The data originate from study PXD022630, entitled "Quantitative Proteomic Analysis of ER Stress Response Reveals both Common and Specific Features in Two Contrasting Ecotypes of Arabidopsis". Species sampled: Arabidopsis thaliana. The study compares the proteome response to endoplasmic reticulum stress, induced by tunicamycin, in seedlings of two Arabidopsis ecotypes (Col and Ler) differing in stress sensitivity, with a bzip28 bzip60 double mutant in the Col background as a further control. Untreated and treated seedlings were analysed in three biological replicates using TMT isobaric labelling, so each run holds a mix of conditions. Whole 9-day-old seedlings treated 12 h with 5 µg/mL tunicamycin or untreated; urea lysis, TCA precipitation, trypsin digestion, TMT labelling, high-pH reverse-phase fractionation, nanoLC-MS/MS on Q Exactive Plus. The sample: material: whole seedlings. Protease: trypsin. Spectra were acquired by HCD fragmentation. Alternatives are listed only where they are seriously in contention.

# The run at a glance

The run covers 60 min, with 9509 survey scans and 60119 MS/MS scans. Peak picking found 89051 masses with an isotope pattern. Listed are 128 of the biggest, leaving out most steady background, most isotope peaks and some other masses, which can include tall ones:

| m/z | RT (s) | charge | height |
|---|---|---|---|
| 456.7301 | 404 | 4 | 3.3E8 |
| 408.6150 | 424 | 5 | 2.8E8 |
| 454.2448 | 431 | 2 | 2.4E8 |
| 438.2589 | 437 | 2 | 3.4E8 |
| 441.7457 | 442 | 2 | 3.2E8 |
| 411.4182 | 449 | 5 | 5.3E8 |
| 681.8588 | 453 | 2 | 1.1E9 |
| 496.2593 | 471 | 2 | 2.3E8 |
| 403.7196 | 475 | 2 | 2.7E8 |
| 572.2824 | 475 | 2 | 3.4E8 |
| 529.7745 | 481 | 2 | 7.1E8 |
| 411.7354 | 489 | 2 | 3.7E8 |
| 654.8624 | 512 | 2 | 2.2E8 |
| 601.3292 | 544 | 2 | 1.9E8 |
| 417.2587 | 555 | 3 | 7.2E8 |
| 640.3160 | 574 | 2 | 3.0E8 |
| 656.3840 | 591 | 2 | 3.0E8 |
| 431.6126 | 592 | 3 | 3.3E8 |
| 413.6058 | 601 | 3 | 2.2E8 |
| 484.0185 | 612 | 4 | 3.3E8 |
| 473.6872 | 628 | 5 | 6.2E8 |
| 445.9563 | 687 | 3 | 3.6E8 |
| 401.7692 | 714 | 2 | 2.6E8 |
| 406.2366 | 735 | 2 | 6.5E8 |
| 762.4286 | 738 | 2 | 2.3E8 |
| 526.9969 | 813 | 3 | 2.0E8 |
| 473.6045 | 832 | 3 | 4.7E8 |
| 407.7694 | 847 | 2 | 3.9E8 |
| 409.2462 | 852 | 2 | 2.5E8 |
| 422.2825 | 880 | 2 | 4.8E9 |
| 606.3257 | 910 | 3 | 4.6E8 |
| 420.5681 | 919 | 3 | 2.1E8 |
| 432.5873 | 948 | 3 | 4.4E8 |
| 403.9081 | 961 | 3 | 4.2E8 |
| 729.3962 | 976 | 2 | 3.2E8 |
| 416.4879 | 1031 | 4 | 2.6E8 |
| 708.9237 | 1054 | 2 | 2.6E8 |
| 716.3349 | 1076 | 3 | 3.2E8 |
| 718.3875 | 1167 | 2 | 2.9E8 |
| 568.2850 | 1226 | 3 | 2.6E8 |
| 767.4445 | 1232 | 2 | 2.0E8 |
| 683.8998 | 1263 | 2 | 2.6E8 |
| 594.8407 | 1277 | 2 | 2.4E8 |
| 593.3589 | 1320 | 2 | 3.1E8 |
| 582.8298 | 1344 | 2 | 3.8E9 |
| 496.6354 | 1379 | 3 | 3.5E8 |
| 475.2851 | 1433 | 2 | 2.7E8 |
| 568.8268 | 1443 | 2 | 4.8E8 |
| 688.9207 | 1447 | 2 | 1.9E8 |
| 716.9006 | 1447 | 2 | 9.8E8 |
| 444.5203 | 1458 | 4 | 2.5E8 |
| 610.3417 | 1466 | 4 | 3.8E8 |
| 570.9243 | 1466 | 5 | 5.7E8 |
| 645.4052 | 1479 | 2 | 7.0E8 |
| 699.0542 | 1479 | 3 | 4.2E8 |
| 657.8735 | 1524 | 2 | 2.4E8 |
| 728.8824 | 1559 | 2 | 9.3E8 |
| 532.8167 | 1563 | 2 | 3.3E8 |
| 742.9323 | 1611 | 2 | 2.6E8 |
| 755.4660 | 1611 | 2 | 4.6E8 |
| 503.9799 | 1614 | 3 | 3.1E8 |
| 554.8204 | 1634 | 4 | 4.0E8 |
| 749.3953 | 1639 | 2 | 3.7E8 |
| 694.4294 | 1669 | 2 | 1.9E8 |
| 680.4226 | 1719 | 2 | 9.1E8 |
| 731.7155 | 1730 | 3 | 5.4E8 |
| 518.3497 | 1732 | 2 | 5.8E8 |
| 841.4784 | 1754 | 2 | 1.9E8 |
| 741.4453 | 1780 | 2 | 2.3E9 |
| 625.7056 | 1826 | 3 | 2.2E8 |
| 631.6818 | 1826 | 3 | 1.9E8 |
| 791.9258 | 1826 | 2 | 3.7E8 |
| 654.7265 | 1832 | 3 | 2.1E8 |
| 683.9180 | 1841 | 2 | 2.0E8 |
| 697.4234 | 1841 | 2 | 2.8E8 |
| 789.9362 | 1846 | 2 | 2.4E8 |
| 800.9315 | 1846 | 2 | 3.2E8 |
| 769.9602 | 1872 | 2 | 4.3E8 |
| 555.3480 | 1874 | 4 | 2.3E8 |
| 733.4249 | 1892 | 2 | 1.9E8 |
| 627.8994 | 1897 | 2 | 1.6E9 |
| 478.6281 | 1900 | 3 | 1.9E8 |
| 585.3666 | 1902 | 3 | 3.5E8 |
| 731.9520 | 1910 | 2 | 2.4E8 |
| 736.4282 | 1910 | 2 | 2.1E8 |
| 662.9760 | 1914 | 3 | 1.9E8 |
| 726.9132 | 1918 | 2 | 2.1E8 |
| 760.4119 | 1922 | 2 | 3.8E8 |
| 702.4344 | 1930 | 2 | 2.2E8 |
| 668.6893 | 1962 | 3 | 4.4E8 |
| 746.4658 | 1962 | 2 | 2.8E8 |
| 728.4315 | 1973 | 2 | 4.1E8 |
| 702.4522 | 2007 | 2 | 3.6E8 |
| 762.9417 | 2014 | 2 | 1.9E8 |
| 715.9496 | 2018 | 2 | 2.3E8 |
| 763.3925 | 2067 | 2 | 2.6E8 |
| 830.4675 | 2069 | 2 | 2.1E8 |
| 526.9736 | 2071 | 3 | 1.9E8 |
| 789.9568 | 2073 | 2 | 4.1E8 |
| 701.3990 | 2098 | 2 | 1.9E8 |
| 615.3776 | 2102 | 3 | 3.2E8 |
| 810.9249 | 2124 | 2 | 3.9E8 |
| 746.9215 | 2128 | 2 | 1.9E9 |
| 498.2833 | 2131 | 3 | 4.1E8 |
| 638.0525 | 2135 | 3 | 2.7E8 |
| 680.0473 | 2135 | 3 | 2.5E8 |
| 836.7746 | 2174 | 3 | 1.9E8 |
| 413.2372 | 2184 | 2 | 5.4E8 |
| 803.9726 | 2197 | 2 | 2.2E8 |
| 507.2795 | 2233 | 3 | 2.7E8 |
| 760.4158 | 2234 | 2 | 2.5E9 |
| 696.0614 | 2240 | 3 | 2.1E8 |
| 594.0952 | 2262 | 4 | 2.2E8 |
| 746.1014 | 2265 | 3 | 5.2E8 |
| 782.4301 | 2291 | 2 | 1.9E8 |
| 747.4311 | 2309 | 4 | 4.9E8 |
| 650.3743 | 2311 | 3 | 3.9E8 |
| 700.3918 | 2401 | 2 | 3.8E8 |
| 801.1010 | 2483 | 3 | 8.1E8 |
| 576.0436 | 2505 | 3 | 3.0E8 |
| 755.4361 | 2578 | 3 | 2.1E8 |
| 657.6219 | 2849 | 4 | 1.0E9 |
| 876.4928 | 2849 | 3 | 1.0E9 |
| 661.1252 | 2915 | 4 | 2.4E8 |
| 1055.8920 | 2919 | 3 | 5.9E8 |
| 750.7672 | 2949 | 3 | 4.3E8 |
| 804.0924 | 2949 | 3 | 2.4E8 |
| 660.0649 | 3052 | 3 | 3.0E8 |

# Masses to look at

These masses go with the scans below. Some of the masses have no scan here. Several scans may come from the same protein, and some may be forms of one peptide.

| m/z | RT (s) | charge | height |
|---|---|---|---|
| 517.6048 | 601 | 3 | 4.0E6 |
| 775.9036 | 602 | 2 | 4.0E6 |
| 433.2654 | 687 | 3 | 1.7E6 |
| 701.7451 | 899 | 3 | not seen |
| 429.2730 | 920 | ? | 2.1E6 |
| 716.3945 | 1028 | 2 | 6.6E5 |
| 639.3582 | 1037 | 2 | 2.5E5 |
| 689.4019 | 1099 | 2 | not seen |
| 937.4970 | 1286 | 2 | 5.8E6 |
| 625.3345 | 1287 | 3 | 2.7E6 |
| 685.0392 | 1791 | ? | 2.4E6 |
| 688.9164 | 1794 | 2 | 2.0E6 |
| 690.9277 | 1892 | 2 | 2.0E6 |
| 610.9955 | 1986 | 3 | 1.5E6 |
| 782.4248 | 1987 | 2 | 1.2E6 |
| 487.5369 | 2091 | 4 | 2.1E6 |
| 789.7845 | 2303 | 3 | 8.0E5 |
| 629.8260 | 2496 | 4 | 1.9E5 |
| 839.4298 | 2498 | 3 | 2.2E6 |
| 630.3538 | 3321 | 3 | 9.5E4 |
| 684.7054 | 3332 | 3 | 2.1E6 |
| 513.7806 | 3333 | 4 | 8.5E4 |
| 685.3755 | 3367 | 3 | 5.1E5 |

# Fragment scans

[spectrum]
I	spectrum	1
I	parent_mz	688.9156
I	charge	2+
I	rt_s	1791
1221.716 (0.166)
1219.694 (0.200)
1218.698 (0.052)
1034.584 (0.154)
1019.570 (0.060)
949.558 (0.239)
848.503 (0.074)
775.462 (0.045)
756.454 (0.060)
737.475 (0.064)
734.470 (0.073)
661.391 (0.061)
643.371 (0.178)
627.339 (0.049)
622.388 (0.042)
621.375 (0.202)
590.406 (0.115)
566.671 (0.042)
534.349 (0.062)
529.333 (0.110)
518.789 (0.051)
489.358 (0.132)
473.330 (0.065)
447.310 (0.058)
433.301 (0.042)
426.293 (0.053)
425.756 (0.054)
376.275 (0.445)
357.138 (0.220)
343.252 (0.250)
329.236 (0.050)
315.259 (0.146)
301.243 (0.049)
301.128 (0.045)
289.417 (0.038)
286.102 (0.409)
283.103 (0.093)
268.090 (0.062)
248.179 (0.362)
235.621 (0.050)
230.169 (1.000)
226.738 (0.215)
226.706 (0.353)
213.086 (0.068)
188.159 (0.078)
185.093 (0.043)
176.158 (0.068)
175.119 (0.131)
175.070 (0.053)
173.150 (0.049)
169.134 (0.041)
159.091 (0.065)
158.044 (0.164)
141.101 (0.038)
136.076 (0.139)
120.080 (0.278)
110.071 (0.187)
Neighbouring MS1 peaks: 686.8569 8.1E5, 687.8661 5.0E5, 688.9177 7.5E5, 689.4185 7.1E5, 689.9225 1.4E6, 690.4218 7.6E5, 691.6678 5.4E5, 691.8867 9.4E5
Peptide: [TMT6plex]-LWNISSAK[TMT6plex] - almost certain
Protein: COMPASS-like H3K4 histone methylase component WDR5A (WDR5A, Q9M2Z2)
Peak assignments:
| m/z | ion |
|---|---|
| 376.275 | y1 |
| 447.310 | y2 |
| 534.349 | y3 |
| 621.375 | y4 |
| 734.470 | y5 |
| 848.503 | y6 |
| 1034.584 | y7 |
| 343.252 | b1 |
| 529.333 | b2 |
| 643.371 | b3 |
| 756.454 | b4 |
| 315.259 | a1 |
| 159.091 | immonium W |
| 230.169 | tag ion |
| 622.388 | y4 M+1 |

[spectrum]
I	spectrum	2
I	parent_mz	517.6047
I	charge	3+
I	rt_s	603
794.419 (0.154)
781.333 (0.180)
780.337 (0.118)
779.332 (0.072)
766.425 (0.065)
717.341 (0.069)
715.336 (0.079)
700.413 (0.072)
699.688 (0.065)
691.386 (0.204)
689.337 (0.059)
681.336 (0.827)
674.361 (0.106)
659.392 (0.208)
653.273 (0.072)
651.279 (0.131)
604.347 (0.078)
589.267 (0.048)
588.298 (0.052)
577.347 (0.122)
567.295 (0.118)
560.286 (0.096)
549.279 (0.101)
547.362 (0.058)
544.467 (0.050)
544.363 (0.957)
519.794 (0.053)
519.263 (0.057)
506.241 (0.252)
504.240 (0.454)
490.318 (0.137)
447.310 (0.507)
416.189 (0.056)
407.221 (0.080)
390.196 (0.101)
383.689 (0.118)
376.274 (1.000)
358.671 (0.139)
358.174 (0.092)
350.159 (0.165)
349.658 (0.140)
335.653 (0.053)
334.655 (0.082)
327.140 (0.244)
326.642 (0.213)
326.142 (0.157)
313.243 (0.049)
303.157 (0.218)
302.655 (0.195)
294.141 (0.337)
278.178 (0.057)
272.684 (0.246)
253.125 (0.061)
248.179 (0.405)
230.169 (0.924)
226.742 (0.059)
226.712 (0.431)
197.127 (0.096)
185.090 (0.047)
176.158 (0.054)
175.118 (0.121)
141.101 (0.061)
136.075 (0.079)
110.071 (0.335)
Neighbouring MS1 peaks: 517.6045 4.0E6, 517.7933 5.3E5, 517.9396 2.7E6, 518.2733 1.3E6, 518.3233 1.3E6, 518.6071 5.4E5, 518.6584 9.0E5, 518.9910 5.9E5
Peptide: [TMT6plex]-C[Carbamidomethyl]NM[Oxidation]QIDPAK[TMT6plex] - almost certain
Protein: Mitochondrial phosphate carrier protein 3, mitochondrial (MPT3, Q9FMU6)
Peak assignments:
| m/z | ion |
|---|---|
| 376.274 | y1 |
| 447.310 | y2 |
| 544.363 | y3 |
| 272.684 | y3++ |
| 659.392 | y4 |
| 390.196 | b1 |
| 504.240 | b2 |
| 651.279 | b3 |
| 779.332 | b4 |
| 715.336 | b4-CH4SO |
| 230.169 | tag ion |

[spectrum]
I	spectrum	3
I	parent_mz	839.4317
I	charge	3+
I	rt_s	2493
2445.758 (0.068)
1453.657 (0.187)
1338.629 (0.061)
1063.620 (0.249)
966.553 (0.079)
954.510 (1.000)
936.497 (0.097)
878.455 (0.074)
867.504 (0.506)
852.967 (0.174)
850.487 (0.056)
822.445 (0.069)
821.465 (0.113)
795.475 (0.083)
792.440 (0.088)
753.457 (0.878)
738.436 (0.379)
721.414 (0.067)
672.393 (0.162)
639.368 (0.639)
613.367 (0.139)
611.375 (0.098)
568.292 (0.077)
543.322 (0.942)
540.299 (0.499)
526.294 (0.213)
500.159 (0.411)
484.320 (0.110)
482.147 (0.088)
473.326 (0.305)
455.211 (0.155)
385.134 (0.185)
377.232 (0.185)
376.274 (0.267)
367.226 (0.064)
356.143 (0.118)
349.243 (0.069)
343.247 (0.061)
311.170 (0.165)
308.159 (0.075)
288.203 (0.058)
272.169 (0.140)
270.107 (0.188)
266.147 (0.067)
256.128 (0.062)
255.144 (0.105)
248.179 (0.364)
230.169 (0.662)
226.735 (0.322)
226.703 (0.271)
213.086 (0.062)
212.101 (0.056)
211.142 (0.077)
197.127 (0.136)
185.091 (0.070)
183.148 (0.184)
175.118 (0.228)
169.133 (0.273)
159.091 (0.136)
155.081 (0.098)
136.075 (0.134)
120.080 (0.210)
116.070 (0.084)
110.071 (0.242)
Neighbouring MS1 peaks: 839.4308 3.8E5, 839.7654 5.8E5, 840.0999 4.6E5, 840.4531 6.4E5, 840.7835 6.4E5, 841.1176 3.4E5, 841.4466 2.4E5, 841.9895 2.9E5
Peptide: [TMT6plex]-FYVVTDPGDDDPVNPIPGTLR - almost certain
Protein: Probable pectate lyase 8 (At3g07010, Q9M8Z8)
Peak assignments:
| m/z | ion |
|---|---|
| 175.118 | y1 |
| 288.203 | y2 |
| 543.322 | y5 |
| 272.169 | y5++ |
| 753.457 | y7 |
| 867.504 | y8 |
| 1063.620 | y10 |
| 377.232 | b1 |
| 540.299 | b2 |
| 639.368 | b3 |
| 738.436 | b4 |
| 954.510 | b6 |
| 1338.629 | b10 |
| 1453.657 | b11 |
| 526.294 | y5-NH3 |
| 850.487 | y8-NH3 |
| 821.465 | b5-H2O |
| 936.497 | b6-H2O |
| 349.243 | a1 |
| 611.375 | a3 |
| 155.081 | int. PG |
| 169.133 | int. PV-CO |
| 183.148 | int. PI-CO |
| 185.091 | int. DP-CO |
| 197.127 | int. PV |
| 211.142 | int. PI |
| 212.101 | int. NP |
| 213.086 | int. DP |
| 256.128 | int. PGT |
| 270.107 | int. DPG |
| 311.170 | int. PVN |
| 385.134 | int. DPGD |
| 500.159 | int. PGDDD |
| 120.080 | immonium F |
| 136.075 | immonium Y |
| 230.169 | tag ion |

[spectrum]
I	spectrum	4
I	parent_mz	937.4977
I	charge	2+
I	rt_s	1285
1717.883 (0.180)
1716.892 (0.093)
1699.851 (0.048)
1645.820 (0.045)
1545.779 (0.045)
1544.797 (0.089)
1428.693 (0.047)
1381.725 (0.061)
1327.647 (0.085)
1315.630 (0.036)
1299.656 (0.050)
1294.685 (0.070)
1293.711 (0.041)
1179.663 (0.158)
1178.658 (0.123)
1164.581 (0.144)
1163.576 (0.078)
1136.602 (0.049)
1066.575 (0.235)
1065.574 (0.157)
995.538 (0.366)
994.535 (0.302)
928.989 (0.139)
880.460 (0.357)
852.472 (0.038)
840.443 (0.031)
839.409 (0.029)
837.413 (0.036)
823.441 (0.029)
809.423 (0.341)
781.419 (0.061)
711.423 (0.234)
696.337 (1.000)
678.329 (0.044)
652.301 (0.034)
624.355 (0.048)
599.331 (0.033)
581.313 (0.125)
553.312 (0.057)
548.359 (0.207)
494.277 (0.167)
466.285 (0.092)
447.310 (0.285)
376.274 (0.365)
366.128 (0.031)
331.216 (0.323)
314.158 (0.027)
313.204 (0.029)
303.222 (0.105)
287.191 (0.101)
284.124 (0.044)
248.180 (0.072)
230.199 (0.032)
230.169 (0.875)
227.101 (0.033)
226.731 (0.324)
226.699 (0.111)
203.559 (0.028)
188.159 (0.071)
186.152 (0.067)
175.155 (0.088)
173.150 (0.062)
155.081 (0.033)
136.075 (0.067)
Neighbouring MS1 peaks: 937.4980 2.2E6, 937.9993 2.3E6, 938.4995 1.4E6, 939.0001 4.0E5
Peptide: [TMT6plex]-TYSDLAGPEYTAK[TMT6plex] - almost certain
Protein: Mitochondrial phosphate carrier protein 3, mitochondrial (MPT3, Q9FMU6)
Peak assignments:
| m/z | ion |
|---|---|
| 376.274 | y1 |
| 447.310 | y2 |
| 548.359 | y3 |
| 711.423 | y4 |
| 994.535 | y7 |
| 1065.574 | y8 |
| 1178.658 | y9 |
| 331.216 | b1 |
| 494.277 | b2 |
| 581.313 | b3 |
| 696.337 | b4 |
| 809.423 | b5 |
| 880.460 | b6 |
| 1163.576 | b9 |
| 823.441 | y5-NH3 |
| 678.329 | b4-H2O |
| 303.222 | a1 |
| 466.285 | a2 |
| 553.312 | a3 |
| 781.419 | a5 |
| 852.472 | a6 |
| 928.989 | p-NH3++ |
| 155.081 | int. GP |
| 227.101 | int. PE |
| 284.124 | int. GPE |
| 366.128 | int. YSD |
| 136.075 | immonium Y |
| 230.169 | tag ion |
| 995.538 | y7 M+1 |
| 1179.663 | y9 M+1 |

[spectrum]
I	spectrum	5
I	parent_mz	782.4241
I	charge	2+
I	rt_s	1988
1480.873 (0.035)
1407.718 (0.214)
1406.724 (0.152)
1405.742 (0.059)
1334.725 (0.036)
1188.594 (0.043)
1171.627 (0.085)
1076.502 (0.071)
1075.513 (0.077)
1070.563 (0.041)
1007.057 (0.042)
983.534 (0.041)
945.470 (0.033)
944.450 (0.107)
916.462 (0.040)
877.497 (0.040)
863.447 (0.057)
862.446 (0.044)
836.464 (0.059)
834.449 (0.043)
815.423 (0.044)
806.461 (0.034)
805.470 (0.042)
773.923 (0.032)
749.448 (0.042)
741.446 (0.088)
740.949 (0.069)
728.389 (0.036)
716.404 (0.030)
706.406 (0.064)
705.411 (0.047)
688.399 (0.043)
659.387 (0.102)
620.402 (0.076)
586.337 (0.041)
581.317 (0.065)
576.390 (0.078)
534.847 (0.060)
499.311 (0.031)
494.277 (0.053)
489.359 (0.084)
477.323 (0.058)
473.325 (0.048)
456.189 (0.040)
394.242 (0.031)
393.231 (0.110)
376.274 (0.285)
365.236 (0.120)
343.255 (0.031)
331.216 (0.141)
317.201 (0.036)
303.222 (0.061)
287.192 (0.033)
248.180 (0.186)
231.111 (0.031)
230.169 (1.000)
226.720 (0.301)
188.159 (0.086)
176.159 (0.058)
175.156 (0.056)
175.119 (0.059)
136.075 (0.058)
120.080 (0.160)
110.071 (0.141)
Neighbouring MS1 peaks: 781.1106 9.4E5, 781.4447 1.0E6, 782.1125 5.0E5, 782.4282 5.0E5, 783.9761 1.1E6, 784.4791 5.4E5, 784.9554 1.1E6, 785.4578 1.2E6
Peptide: [TMT6plex]-YTSFSEMLK[TMT6plex] - almost certain
Protein: ASCH domain-containing protein (At3g03320, A0A654F3P9)
Peak assignments:
| m/z | ion |
|---|---|
| 376.274 | y1 |
| 489.359 | y2 |
| 620.402 | y3 |
| 749.448 | y4 |
| 836.464 | y5 |
| 983.534 | y6 |
| 1070.563 | y7 |
| 1171.627 | y8 |
| 586.337 | y8++ |
| 393.231 | b1 |
| 494.277 | b2 |
| 581.317 | b3 |
| 728.389 | b4 |
| 815.423 | b5 |
| 944.450 | b6 |
| 1075.513 | b7 |
| 1188.594 | b8 |
| 365.236 | a1 |
| 916.462 | a6 |
| 773.923 | p-NH3++ |
| 120.080 | immonium F |
| 136.075 | immonium Y |
| 230.169 | tag ion |
| 1076.502 | b7 M+1 |

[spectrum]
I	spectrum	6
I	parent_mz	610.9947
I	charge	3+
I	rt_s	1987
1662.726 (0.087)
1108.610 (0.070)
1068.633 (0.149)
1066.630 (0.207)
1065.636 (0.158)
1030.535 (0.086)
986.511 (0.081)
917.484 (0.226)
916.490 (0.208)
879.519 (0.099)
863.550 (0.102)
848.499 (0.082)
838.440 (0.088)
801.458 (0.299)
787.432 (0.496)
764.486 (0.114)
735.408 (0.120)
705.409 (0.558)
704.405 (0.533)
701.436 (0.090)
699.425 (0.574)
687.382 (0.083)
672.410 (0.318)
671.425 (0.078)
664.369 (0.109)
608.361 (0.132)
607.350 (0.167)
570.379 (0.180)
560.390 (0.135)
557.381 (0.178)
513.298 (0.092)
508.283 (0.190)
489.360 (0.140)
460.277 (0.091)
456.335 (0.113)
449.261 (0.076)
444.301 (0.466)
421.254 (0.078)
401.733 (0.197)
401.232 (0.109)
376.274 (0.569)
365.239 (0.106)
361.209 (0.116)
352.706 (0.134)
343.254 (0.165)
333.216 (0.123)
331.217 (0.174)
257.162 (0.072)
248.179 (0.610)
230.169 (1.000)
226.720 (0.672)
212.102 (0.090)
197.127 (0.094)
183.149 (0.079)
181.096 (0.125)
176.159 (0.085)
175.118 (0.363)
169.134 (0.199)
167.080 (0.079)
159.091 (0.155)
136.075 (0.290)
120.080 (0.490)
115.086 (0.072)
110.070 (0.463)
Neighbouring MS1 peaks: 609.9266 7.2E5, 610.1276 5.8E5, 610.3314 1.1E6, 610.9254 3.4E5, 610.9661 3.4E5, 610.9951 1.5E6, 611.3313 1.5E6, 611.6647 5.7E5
Peptide: [TMT6plex]-TLIDDENPPVSFVR - almost certain
Protein: COMPASS-like H3K4 histone methylase component WDR5A (WDR5A, Q9M2Z2)
Peak assignments:
| m/z | ion |
|---|---|
| 175.118 | y1 |
| 421.254 | y3 |
| 508.283 | y4 |
| 607.350 | y5 |
| 704.405 | y6 |
| 352.706 | y6++ |
| 801.458 | y7 |
| 401.232 | y7++ |
| 331.217 | b1 |
| 444.301 | b2 |
| 557.381 | b3 |
| 672.410 | b4 |
| 787.432 | b5 |
| 916.490 | b6 |
| 1030.535 | b7 |
| 257.162 | y2-NH3 |
| 687.382 | y6-NH3 |
| 120.080 | immonium F |
| 230.169 | tag ion |
| 608.361 | y5 M+1 |
| 917.484 | b6 M+1 |

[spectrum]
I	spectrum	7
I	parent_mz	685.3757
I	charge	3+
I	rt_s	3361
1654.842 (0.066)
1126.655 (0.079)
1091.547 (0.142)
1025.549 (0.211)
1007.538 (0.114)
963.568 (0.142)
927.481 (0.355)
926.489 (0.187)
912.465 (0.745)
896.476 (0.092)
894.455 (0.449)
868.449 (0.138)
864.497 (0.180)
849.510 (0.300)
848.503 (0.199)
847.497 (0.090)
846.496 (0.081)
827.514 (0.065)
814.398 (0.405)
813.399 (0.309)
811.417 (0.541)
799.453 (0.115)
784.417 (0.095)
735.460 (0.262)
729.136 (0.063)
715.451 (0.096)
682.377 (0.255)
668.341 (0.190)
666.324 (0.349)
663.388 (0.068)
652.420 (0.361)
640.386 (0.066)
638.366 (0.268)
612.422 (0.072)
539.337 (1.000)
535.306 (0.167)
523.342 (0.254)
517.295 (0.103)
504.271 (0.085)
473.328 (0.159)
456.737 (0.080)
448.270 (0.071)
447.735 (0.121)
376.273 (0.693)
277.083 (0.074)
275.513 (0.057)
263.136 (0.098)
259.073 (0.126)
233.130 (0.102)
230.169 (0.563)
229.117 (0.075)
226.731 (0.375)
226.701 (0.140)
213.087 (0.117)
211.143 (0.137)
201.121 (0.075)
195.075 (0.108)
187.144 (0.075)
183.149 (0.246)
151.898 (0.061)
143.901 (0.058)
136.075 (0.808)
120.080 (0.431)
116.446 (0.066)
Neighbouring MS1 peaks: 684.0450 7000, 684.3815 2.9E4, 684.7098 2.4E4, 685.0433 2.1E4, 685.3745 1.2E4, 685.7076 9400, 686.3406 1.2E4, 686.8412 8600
Peptide: [TMT6plex]-FASFETIVEM[Oxidation]IYK[TMT6plex] selected as M+2 - almost certain
Protein: Mitochondrial phosphate carrier protein 3, mitochondrial (MPT3, Q9FMU6)
Peak assignments:
| m/z | ion |
|---|---|
| 376.273 | y1 |
| 539.337 | y2 |
| 652.420 | y3 |
| 799.453 | y4 |
| 448.270 | b2 |
| 535.306 | b3 |
| 682.377 | b4 |
| 811.417 | b5 |
| 912.465 | b6 |
| 1025.549 | b7 |
| 735.460 | y4-CH4SO |
| 864.497 | y5-CH4SO |
| 963.568 | y6-CH4SO |
| 517.295 | b3-H2O |
| 894.455 | b6-H2O |
| 1007.538 | b7-H2O |
| 201.121 | int. VE-CO |
| 229.117 | int. VE |
| 259.073 | int. EM[Oxidation]-H2O |
| 277.083 | int. EM[Oxidation] |
| 120.080 | immonium F |
| 136.075 | immonium Y |
| 230.169 | tag ion |

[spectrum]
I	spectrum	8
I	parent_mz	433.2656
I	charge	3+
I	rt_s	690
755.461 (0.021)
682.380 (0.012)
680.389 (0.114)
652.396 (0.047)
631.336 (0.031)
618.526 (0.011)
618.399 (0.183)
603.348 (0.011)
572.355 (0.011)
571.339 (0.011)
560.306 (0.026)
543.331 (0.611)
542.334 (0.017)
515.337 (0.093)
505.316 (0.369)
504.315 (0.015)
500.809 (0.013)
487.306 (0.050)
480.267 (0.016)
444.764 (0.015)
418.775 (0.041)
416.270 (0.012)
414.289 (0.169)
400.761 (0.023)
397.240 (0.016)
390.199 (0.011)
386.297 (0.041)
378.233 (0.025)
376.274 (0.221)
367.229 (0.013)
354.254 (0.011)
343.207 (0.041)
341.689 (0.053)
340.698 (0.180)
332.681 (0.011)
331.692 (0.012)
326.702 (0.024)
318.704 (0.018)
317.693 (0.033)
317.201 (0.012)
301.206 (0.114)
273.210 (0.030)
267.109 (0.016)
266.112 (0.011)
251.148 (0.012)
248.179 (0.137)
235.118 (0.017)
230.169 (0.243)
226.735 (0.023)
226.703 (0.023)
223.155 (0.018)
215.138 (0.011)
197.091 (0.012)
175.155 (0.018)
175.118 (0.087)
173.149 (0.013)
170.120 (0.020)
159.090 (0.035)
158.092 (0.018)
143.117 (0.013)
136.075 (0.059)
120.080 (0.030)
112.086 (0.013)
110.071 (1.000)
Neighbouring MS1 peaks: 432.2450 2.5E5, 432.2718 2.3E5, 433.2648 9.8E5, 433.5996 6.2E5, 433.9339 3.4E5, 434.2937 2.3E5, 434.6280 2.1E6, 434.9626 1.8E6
Peptide: [TMT6plex]-AIEHLEK[TMT6plex] - about even; else [TMT6plex]-ALEHLEK[TMT6plex] - about even
Leucine and isoleucine cannot be told apart here.
Protein: Nicotianamine synthase 2 (NAS2, Q9FKT9) (or a close relative)
Peak assignments for the leading candidate:
| m/z | ion |
|---|---|
| 376.274 | y1 |
| 505.316 | y2 |
| 618.399 | y3 |
| 755.461 | y4 |
| 378.233 | y4++ |
| 301.206 | b1 |
| 414.289 | b2 |
| 543.331 | b3 |
| 680.389 | b4 |
| 340.698 | b4++ |
| 397.240 | b5++ |
| 487.306 | y2-H2O |
| 331.692 | b4-H2O++ |
| 273.210 | a1 |
| 386.297 | a2 |
| 515.337 | a3 |
| 652.396 | a4 |
| 223.155 | int. HL-CO |
| 251.148 | int. HL |
| 267.109 | int. EH |
| 110.071 | immonium H |
| 230.169 | tag ion |

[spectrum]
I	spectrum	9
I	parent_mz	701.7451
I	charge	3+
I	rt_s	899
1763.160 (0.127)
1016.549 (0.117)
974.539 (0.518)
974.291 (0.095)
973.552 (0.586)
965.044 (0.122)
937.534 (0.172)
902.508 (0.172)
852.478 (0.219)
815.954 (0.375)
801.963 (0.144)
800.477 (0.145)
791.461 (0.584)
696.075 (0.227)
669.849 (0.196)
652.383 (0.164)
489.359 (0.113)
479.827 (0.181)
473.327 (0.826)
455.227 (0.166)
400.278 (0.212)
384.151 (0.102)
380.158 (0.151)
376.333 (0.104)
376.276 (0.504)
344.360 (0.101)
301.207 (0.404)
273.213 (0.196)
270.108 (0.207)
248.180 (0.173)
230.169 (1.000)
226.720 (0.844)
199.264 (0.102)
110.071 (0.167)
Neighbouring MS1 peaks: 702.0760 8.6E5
Peptide: [TMT6plex]-AVGTLESEEQK[TMT6plex]PK[TMT6plex] - almost certain
Protein: WRKY transcription factor 1 (WRKY1, Q9SI37)
Peak assignments:
| m/z | ion |
|---|---|
| 376.276 | y1 |
| 473.327 | y2 |
| 479.827 | y4++ |
| 652.383 | y7++ |
| 852.478 | y11++ |
| 301.207 | b1 |
| 400.278 | b2 |
| 800.477 | b6 |
| 1016.549 | b8 |
| 815.954 | b11++ |
| 273.213 | a1 |
| 696.075 | p-NH3+++ |
| 230.169 | tag ion |

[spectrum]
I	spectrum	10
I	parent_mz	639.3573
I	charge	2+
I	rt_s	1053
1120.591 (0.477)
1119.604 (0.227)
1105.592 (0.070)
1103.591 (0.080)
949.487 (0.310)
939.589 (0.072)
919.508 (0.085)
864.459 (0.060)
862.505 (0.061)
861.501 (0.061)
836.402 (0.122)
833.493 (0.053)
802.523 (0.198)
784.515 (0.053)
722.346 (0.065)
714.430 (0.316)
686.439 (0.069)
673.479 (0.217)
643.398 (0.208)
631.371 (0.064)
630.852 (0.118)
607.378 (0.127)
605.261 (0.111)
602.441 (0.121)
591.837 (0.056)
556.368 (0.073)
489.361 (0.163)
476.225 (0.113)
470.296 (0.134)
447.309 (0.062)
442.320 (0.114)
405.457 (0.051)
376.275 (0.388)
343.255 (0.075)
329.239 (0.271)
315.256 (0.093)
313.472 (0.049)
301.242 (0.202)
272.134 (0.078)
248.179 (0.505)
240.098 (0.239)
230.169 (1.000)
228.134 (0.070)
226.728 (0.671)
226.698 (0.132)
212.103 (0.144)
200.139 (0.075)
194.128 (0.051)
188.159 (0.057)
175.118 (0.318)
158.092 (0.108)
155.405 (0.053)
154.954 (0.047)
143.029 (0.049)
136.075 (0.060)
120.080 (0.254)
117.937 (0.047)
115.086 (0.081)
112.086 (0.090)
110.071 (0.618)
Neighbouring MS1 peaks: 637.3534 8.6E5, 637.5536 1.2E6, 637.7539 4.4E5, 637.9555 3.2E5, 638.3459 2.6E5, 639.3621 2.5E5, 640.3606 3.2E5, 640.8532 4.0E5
Peptide: [TMT6plex]-VLNSAFQNR - almost certain
Protein: Kinesin-like protein KIN-14B (KIN14B, Q9FKP4)
Peak assignments:
| m/z | ion |
|---|---|
| 175.118 | y1 |
| 722.346 | y6 |
| 836.402 | y7 |
| 949.487 | y8 |
| 329.239 | b1 |
| 442.320 | b2 |
| 556.368 | b3 |
| 643.398 | b4 |
| 714.430 | b5 |
| 861.501 | b6 |
| 1103.591 | b8 |
| 158.092 | y1-NH3 |
| 272.134 | y2-NH3 |
| 301.242 | a1 |
| 686.439 | a5 |
| 630.852 | p-NH3++ |
| 112.086 | immonium R-NH3 |
| 120.080 | immonium F |
| 230.169 | tag ion |
| 862.505 | b6 M+1 |

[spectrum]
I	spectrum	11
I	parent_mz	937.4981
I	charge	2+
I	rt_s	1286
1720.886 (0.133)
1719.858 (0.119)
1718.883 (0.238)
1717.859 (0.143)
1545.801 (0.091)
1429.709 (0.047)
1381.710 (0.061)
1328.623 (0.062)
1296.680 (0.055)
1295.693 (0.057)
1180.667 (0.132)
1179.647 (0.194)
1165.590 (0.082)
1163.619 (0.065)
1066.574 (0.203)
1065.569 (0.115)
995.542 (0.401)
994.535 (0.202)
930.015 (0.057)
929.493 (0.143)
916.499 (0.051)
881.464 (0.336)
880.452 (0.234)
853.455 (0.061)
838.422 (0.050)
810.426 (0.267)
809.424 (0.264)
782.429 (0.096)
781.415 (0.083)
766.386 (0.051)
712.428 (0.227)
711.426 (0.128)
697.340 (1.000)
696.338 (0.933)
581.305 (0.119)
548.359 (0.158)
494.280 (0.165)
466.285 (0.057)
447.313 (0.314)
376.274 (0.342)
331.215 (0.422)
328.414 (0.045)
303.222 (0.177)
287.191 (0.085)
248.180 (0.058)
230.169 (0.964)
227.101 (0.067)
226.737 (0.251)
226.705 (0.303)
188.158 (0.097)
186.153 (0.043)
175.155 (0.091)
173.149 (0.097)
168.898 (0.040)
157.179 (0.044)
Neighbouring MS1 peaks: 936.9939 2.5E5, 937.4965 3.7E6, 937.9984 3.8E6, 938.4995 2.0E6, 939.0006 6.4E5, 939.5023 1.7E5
Same precursor as scan 4 and at about the same time. The peaks in common include that scan's b5, b6, y1, y2, y3, y4, y7 and y8.
Peptide: [TMT6plex]-TYSDLAGPEYTAK[TMT6plex] - almost certain
Protein: Mitochondrial phosphate carrier protein 3, mitochondrial (MPT3, Q9FMU6)
Peak assignments:
| m/z | ion |
|---|---|
| 376.274 | y1 |
| 447.313 | y2 |
| 548.359 | y3 |
| 711.426 | y4 |
| 994.535 | y7 |
| 1065.569 | y8 |
| 331.215 | b1 |
| 494.280 | b2 |
| 581.305 | b3 |
| 696.338 | b4 |
| 809.424 | b5 |
| 880.452 | b6 |
| 303.222 | a1 |
| 466.285 | a2 |
| 230.169 | tag ion |
| 810.426 | b5 M+1 |

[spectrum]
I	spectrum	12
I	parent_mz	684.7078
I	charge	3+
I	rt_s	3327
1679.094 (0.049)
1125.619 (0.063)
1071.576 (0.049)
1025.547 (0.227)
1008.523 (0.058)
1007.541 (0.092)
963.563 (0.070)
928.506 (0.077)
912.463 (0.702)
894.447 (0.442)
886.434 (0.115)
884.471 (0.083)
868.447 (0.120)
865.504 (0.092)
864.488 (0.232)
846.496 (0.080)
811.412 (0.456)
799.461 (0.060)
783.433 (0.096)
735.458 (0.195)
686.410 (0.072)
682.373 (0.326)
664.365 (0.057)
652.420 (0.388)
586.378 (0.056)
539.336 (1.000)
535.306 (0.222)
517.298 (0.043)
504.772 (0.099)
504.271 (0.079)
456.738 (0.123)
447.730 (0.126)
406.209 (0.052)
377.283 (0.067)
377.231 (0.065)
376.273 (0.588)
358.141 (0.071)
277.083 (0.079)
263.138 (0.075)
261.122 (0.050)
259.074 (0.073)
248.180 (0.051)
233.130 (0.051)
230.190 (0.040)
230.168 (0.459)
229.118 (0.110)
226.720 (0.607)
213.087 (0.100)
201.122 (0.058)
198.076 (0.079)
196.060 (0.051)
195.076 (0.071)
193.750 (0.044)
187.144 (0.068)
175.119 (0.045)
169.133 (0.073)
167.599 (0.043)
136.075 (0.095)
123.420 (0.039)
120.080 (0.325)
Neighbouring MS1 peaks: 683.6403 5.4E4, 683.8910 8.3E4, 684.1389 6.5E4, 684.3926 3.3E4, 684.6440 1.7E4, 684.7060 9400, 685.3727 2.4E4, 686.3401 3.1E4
Peptide: [TMT6plex]-FASFETIVEM[Oxidation]IYK[TMT6plex] - almost certain
Protein: Mitochondrial phosphate carrier protein 3, mitochondrial (MPT3, Q9FMU6)
Peak assignments:
| m/z | ion |
|---|---|
| 376.273 | y1 |
| 539.336 | y2 |
| 652.420 | y3 |
| 799.461 | y4 |
| 535.306 | b3 |
| 682.373 | b4 |
| 811.412 | b5 |
| 912.463 | b6 |
| 1025.547 | b7 |
| 735.458 | y4-CH4SO |
| 864.488 | y5-CH4SO |
| 963.563 | y6-CH4SO |
| 517.298 | b3-H2O |
| 664.365 | b4-H2O |
| 894.447 | b6-H2O |
| 1007.541 | b7-H2O |
| 884.471 | a6 |
| 201.122 | int. VE-CO |
| 229.118 | int. VE |
| 233.130 | int. M[Oxidation]I-CO |
| 259.074 | int. EM[Oxidation]-H2O |
| 261.122 | int. M[Oxidation]I |
| 277.083 | int. EM[Oxidation] |
| 120.080 | immonium F |
| 136.075 | immonium Y |
| 230.168 | tag ion |
| 377.283 | y1 M+1 |
| 865.504 | y5-CH4SO M+1 |

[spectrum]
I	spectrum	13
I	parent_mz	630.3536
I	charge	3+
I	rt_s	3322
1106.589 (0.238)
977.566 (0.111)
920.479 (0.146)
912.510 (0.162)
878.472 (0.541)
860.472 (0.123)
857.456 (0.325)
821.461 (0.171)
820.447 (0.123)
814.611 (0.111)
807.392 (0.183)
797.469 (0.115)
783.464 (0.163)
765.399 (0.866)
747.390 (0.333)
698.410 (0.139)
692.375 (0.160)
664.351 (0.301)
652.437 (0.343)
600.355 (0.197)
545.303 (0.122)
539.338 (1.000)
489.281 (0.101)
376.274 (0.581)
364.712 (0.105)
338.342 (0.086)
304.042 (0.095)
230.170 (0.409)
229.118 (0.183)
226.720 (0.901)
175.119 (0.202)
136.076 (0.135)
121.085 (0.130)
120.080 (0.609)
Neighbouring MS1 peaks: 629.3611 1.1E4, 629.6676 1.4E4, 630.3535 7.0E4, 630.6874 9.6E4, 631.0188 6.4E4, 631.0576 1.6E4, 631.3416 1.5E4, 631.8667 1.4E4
Peptide: [TMT6plex]-ASFETIVEMIYK[TMT6plex] - almost certain
Protein: Mitochondrial phosphate carrier protein 3, mitochondrial (MPT3, Q9FMU6)
Peak assignments:
| m/z | ion |
|---|---|
| 376.274 | y1 |
| 539.338 | y2 |
| 652.437 | y3 |
| 783.464 | y4 |
| 912.510 | y5 |
| 664.351 | b4 |
| 765.399 | b5 |
| 878.472 | b6 |
| 977.566 | b7 |
| 1106.589 | b8 |
| 747.390 | b5-H2O |
| 860.472 | b6-H2O |
| 229.118 | int. VE |
| 120.080 | immonium F |
| 136.076 | immonium Y |
| 230.170 | tag ion |
| 121.085 | immonium F M+1 |

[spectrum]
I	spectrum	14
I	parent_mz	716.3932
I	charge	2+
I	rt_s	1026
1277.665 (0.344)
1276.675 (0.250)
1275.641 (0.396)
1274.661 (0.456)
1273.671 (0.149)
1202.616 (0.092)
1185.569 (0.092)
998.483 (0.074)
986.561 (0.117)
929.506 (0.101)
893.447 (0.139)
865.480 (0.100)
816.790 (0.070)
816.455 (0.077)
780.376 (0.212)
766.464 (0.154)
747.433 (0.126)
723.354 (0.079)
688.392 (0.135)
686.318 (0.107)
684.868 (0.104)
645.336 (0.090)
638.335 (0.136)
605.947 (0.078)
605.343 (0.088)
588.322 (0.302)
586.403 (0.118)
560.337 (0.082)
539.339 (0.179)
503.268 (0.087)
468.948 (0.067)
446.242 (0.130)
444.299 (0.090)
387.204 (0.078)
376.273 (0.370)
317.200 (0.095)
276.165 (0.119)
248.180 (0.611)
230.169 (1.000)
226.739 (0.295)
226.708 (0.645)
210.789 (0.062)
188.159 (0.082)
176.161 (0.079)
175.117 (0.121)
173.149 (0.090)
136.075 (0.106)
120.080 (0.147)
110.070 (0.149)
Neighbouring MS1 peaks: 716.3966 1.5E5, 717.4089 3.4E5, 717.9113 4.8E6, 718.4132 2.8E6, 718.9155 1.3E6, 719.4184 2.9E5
Peptide: [TMT6plex]-SEGYGGLYK[TMT6plex] - almost certain
Protein: Mitochondrial phosphate carrier protein 3, mitochondrial (MPT3, Q9FMU6)
Peak assignments:
| m/z | ion |
|---|---|
| 376.273 | y1 |
| 539.339 | y2 |
| 766.464 | y5 |
| 929.506 | y6 |
| 986.561 | y7 |
| 317.200 | b1 |
| 446.242 | b2 |
| 503.268 | b3 |
| 723.354 | b5 |
| 780.376 | b6 |
| 893.447 | b7 |
| 136.075 | immonium Y |
| 230.169 | tag ion |

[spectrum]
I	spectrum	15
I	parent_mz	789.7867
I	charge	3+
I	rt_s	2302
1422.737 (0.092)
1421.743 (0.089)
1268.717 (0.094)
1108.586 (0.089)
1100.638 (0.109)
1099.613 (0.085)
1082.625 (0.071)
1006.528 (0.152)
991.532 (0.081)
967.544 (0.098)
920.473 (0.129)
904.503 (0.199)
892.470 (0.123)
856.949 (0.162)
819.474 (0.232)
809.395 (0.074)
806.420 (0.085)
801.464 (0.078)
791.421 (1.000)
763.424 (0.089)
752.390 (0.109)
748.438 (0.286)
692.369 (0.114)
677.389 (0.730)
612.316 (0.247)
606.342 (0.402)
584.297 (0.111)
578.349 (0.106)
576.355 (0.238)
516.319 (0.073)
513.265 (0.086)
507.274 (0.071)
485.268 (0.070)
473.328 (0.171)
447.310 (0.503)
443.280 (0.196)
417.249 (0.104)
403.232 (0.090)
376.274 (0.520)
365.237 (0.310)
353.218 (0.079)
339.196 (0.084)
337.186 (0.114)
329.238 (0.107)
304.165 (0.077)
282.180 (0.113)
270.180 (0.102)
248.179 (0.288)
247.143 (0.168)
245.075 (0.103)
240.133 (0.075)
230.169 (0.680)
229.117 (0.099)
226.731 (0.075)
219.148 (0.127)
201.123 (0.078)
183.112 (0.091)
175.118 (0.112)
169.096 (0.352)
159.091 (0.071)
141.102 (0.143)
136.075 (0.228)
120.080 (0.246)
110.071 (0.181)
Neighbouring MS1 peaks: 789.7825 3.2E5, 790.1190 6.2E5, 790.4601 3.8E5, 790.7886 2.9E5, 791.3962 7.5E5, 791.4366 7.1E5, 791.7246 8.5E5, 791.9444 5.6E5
Peptide: VFVGLPTTGGVAPAPAIAATEAK[TMT6plex] - almost certain
Protein: Mitochondrial phosphate carrier protein 3, mitochondrial (MPT3, Q9FMU6)
Peak assignments:
| m/z | ion |
|---|---|
| 376.274 | y1 |
| 447.310 | y2 |
| 576.355 | y3 |
| 677.389 | y4 |
| 339.196 | y4++ |
| 748.438 | y5 |
| 819.474 | y6 |
| 1100.638 | y9 |
| 1268.717 | y11 |
| 247.143 | b2 |
| 403.232 | b4 |
| 516.319 | b5 |
| 1099.613 | b12 |
| 801.464 | y6-H2O |
| 1082.625 | y9-H2O |
| 219.148 | a2 |
| 240.133 | int. APA |
| 270.180 | int. VGL |
| 282.180 | int. PAI |
| 304.165 | int. FVG |
| 337.186 | int. APAP |
| 353.218 | int. APAI |
| 417.249 | int. FVGL |
| 513.265 | int. PTTGGV |
| 120.080 | immonium F |
| 230.169 | tag ion |

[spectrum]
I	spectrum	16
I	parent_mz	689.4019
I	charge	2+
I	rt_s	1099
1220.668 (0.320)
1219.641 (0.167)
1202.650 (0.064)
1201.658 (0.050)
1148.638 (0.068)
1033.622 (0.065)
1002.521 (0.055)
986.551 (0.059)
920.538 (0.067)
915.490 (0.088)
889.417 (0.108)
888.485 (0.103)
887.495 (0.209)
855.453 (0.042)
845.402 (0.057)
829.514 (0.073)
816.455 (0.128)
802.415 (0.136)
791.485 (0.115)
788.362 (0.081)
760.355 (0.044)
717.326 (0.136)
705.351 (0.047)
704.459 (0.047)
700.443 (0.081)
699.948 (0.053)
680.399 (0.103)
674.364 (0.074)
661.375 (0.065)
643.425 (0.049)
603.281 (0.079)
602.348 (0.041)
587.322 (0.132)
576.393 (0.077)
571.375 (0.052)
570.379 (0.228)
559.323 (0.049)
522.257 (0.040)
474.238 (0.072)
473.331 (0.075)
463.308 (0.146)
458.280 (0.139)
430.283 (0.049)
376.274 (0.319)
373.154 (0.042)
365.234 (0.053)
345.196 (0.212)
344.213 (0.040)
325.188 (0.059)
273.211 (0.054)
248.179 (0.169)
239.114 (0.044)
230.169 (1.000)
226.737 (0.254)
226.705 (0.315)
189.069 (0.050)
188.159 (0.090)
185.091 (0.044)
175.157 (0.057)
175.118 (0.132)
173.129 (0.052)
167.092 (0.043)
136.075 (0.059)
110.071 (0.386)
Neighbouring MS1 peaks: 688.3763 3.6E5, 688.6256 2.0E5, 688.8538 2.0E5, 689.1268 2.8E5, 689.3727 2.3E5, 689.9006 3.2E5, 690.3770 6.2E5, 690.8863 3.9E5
Peptide: [TMT6plex]-DLESQLSK[TMT6plex] - almost certain
Protein: Kinesin-like protein KIN-14B (KIN14B, Q9FKP4)
Peak assignments:
| m/z | ion |
|---|---|
| 376.274 | y1 |
| 463.308 | y2 |
| 576.393 | y3 |
| 704.459 | y4 |
| 791.485 | y5 |
| 920.538 | y6 |
| 1033.622 | y7 |
| 345.196 | b1 |
| 458.280 | b2 |
| 587.322 | b3 |
| 674.364 | b4 |
| 802.415 | b5 |
| 915.490 | b6 |
| 1002.521 | b7 |
| 344.213 | y4-NH3++ |
| 430.283 | a2 |
| 559.323 | a3 |
| 887.495 | a6 |
| 680.399 | p-H2O++ |
| 230.169 | tag ion |
| 888.485 | a6 M+1 |

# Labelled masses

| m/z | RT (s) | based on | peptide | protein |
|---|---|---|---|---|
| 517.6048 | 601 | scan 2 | [TMT6plex]-C[Carbamidomethyl]NM[Oxidation]QIDPAK[TMT6plex] | MPT3 |
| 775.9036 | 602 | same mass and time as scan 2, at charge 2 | [TMT6plex]-C[Carbamidomethyl]NM[Oxidation]QIDPAK[TMT6plex] | MPT3 |
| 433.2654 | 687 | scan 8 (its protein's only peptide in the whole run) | [TMT6plex]-AIEHLEK[TMT6plex] (I or L uncertain) | NAS2 (or a close relative) (rests on one peptide) |
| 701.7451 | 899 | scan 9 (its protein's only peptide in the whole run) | [TMT6plex]-AVGTLESEEQK[TMT6plex]PK[TMT6plex] | WRKY1 (rests on one peptide) |
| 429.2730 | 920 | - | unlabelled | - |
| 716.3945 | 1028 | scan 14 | [TMT6plex]-SEGYGGLYK[TMT6plex] | MPT3 |
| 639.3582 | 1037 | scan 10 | [TMT6plex]-VLNSAFQNR | KIN14B |
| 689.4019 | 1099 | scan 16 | [TMT6plex]-DLESQLSK[TMT6plex] | KIN14B |
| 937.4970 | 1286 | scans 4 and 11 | [TMT6plex]-TYSDLAGPEYTAK[TMT6plex] | MPT3 |
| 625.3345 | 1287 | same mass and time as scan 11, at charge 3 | [TMT6plex]-TYSDLAGPEYTAK[TMT6plex] | MPT3 |
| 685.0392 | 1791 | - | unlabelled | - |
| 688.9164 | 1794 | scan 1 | [TMT6plex]-LWNISSAK[TMT6plex] | WDR5A |
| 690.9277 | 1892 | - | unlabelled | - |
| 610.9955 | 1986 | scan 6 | [TMT6plex]-TLIDDENPPVSFVR | WDR5A |
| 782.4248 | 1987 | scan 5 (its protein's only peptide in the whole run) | [TMT6plex]-YTSFSEMLK[TMT6plex] | ASCH domain-containing protein (A0A654F3P9) (rests on one peptide) |
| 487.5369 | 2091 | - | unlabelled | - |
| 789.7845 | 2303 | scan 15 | VFVGLPTTGGVAPAPAIAATEAK[TMT6plex] | MPT3 |
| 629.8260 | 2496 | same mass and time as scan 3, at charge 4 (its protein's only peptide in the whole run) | [TMT6plex]-FYVVTDPGDDDPVNPIPGTLR | At3g07010 (rests on one peptide) |
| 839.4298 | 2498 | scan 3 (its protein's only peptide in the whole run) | [TMT6plex]-FYVVTDPGDDDPVNPIPGTLR | At3g07010 (rests on one peptide) |
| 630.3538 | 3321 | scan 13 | [TMT6plex]-ASFETIVEMIYK[TMT6plex] | MPT3 |
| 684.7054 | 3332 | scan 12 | [TMT6plex]-FASFETIVEM[Oxidation]IYK[TMT6plex] | MPT3 |
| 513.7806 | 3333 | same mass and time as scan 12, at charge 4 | [TMT6plex]-FASFETIVEM[Oxidation]IYK[TMT6plex] | MPT3 |
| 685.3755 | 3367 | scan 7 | [TMT6plex]-FASFETIVEM[Oxidation]IYK[TMT6plex] selected as M+2 | MPT3 |

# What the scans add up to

- Scans 1 and 6: 2 peptides of COMPASS-like H3K4 histone methylase component WDR5A (WDR5A, Q9M2Z2). These scans cover residues 192-205 and 224-231 of its 317 residues.
- Scans 2, 4, 7, 11, 12, 13, 14 and 15: 6 peptides of Mitochondrial phosphate carrier protein 3, mitochondrial (MPT3, Q9FMU6). These scans cover residues 104-112, 160-172, 223-231, 248-260 and 352-374 of its 375 residues.
- Scans 10 and 16: 2 peptides of Kinesin-like protein KIN-14B (KIN14B, Q9FKP4). These scans cover residues 313-321 and 580-587 of its 1264 residues.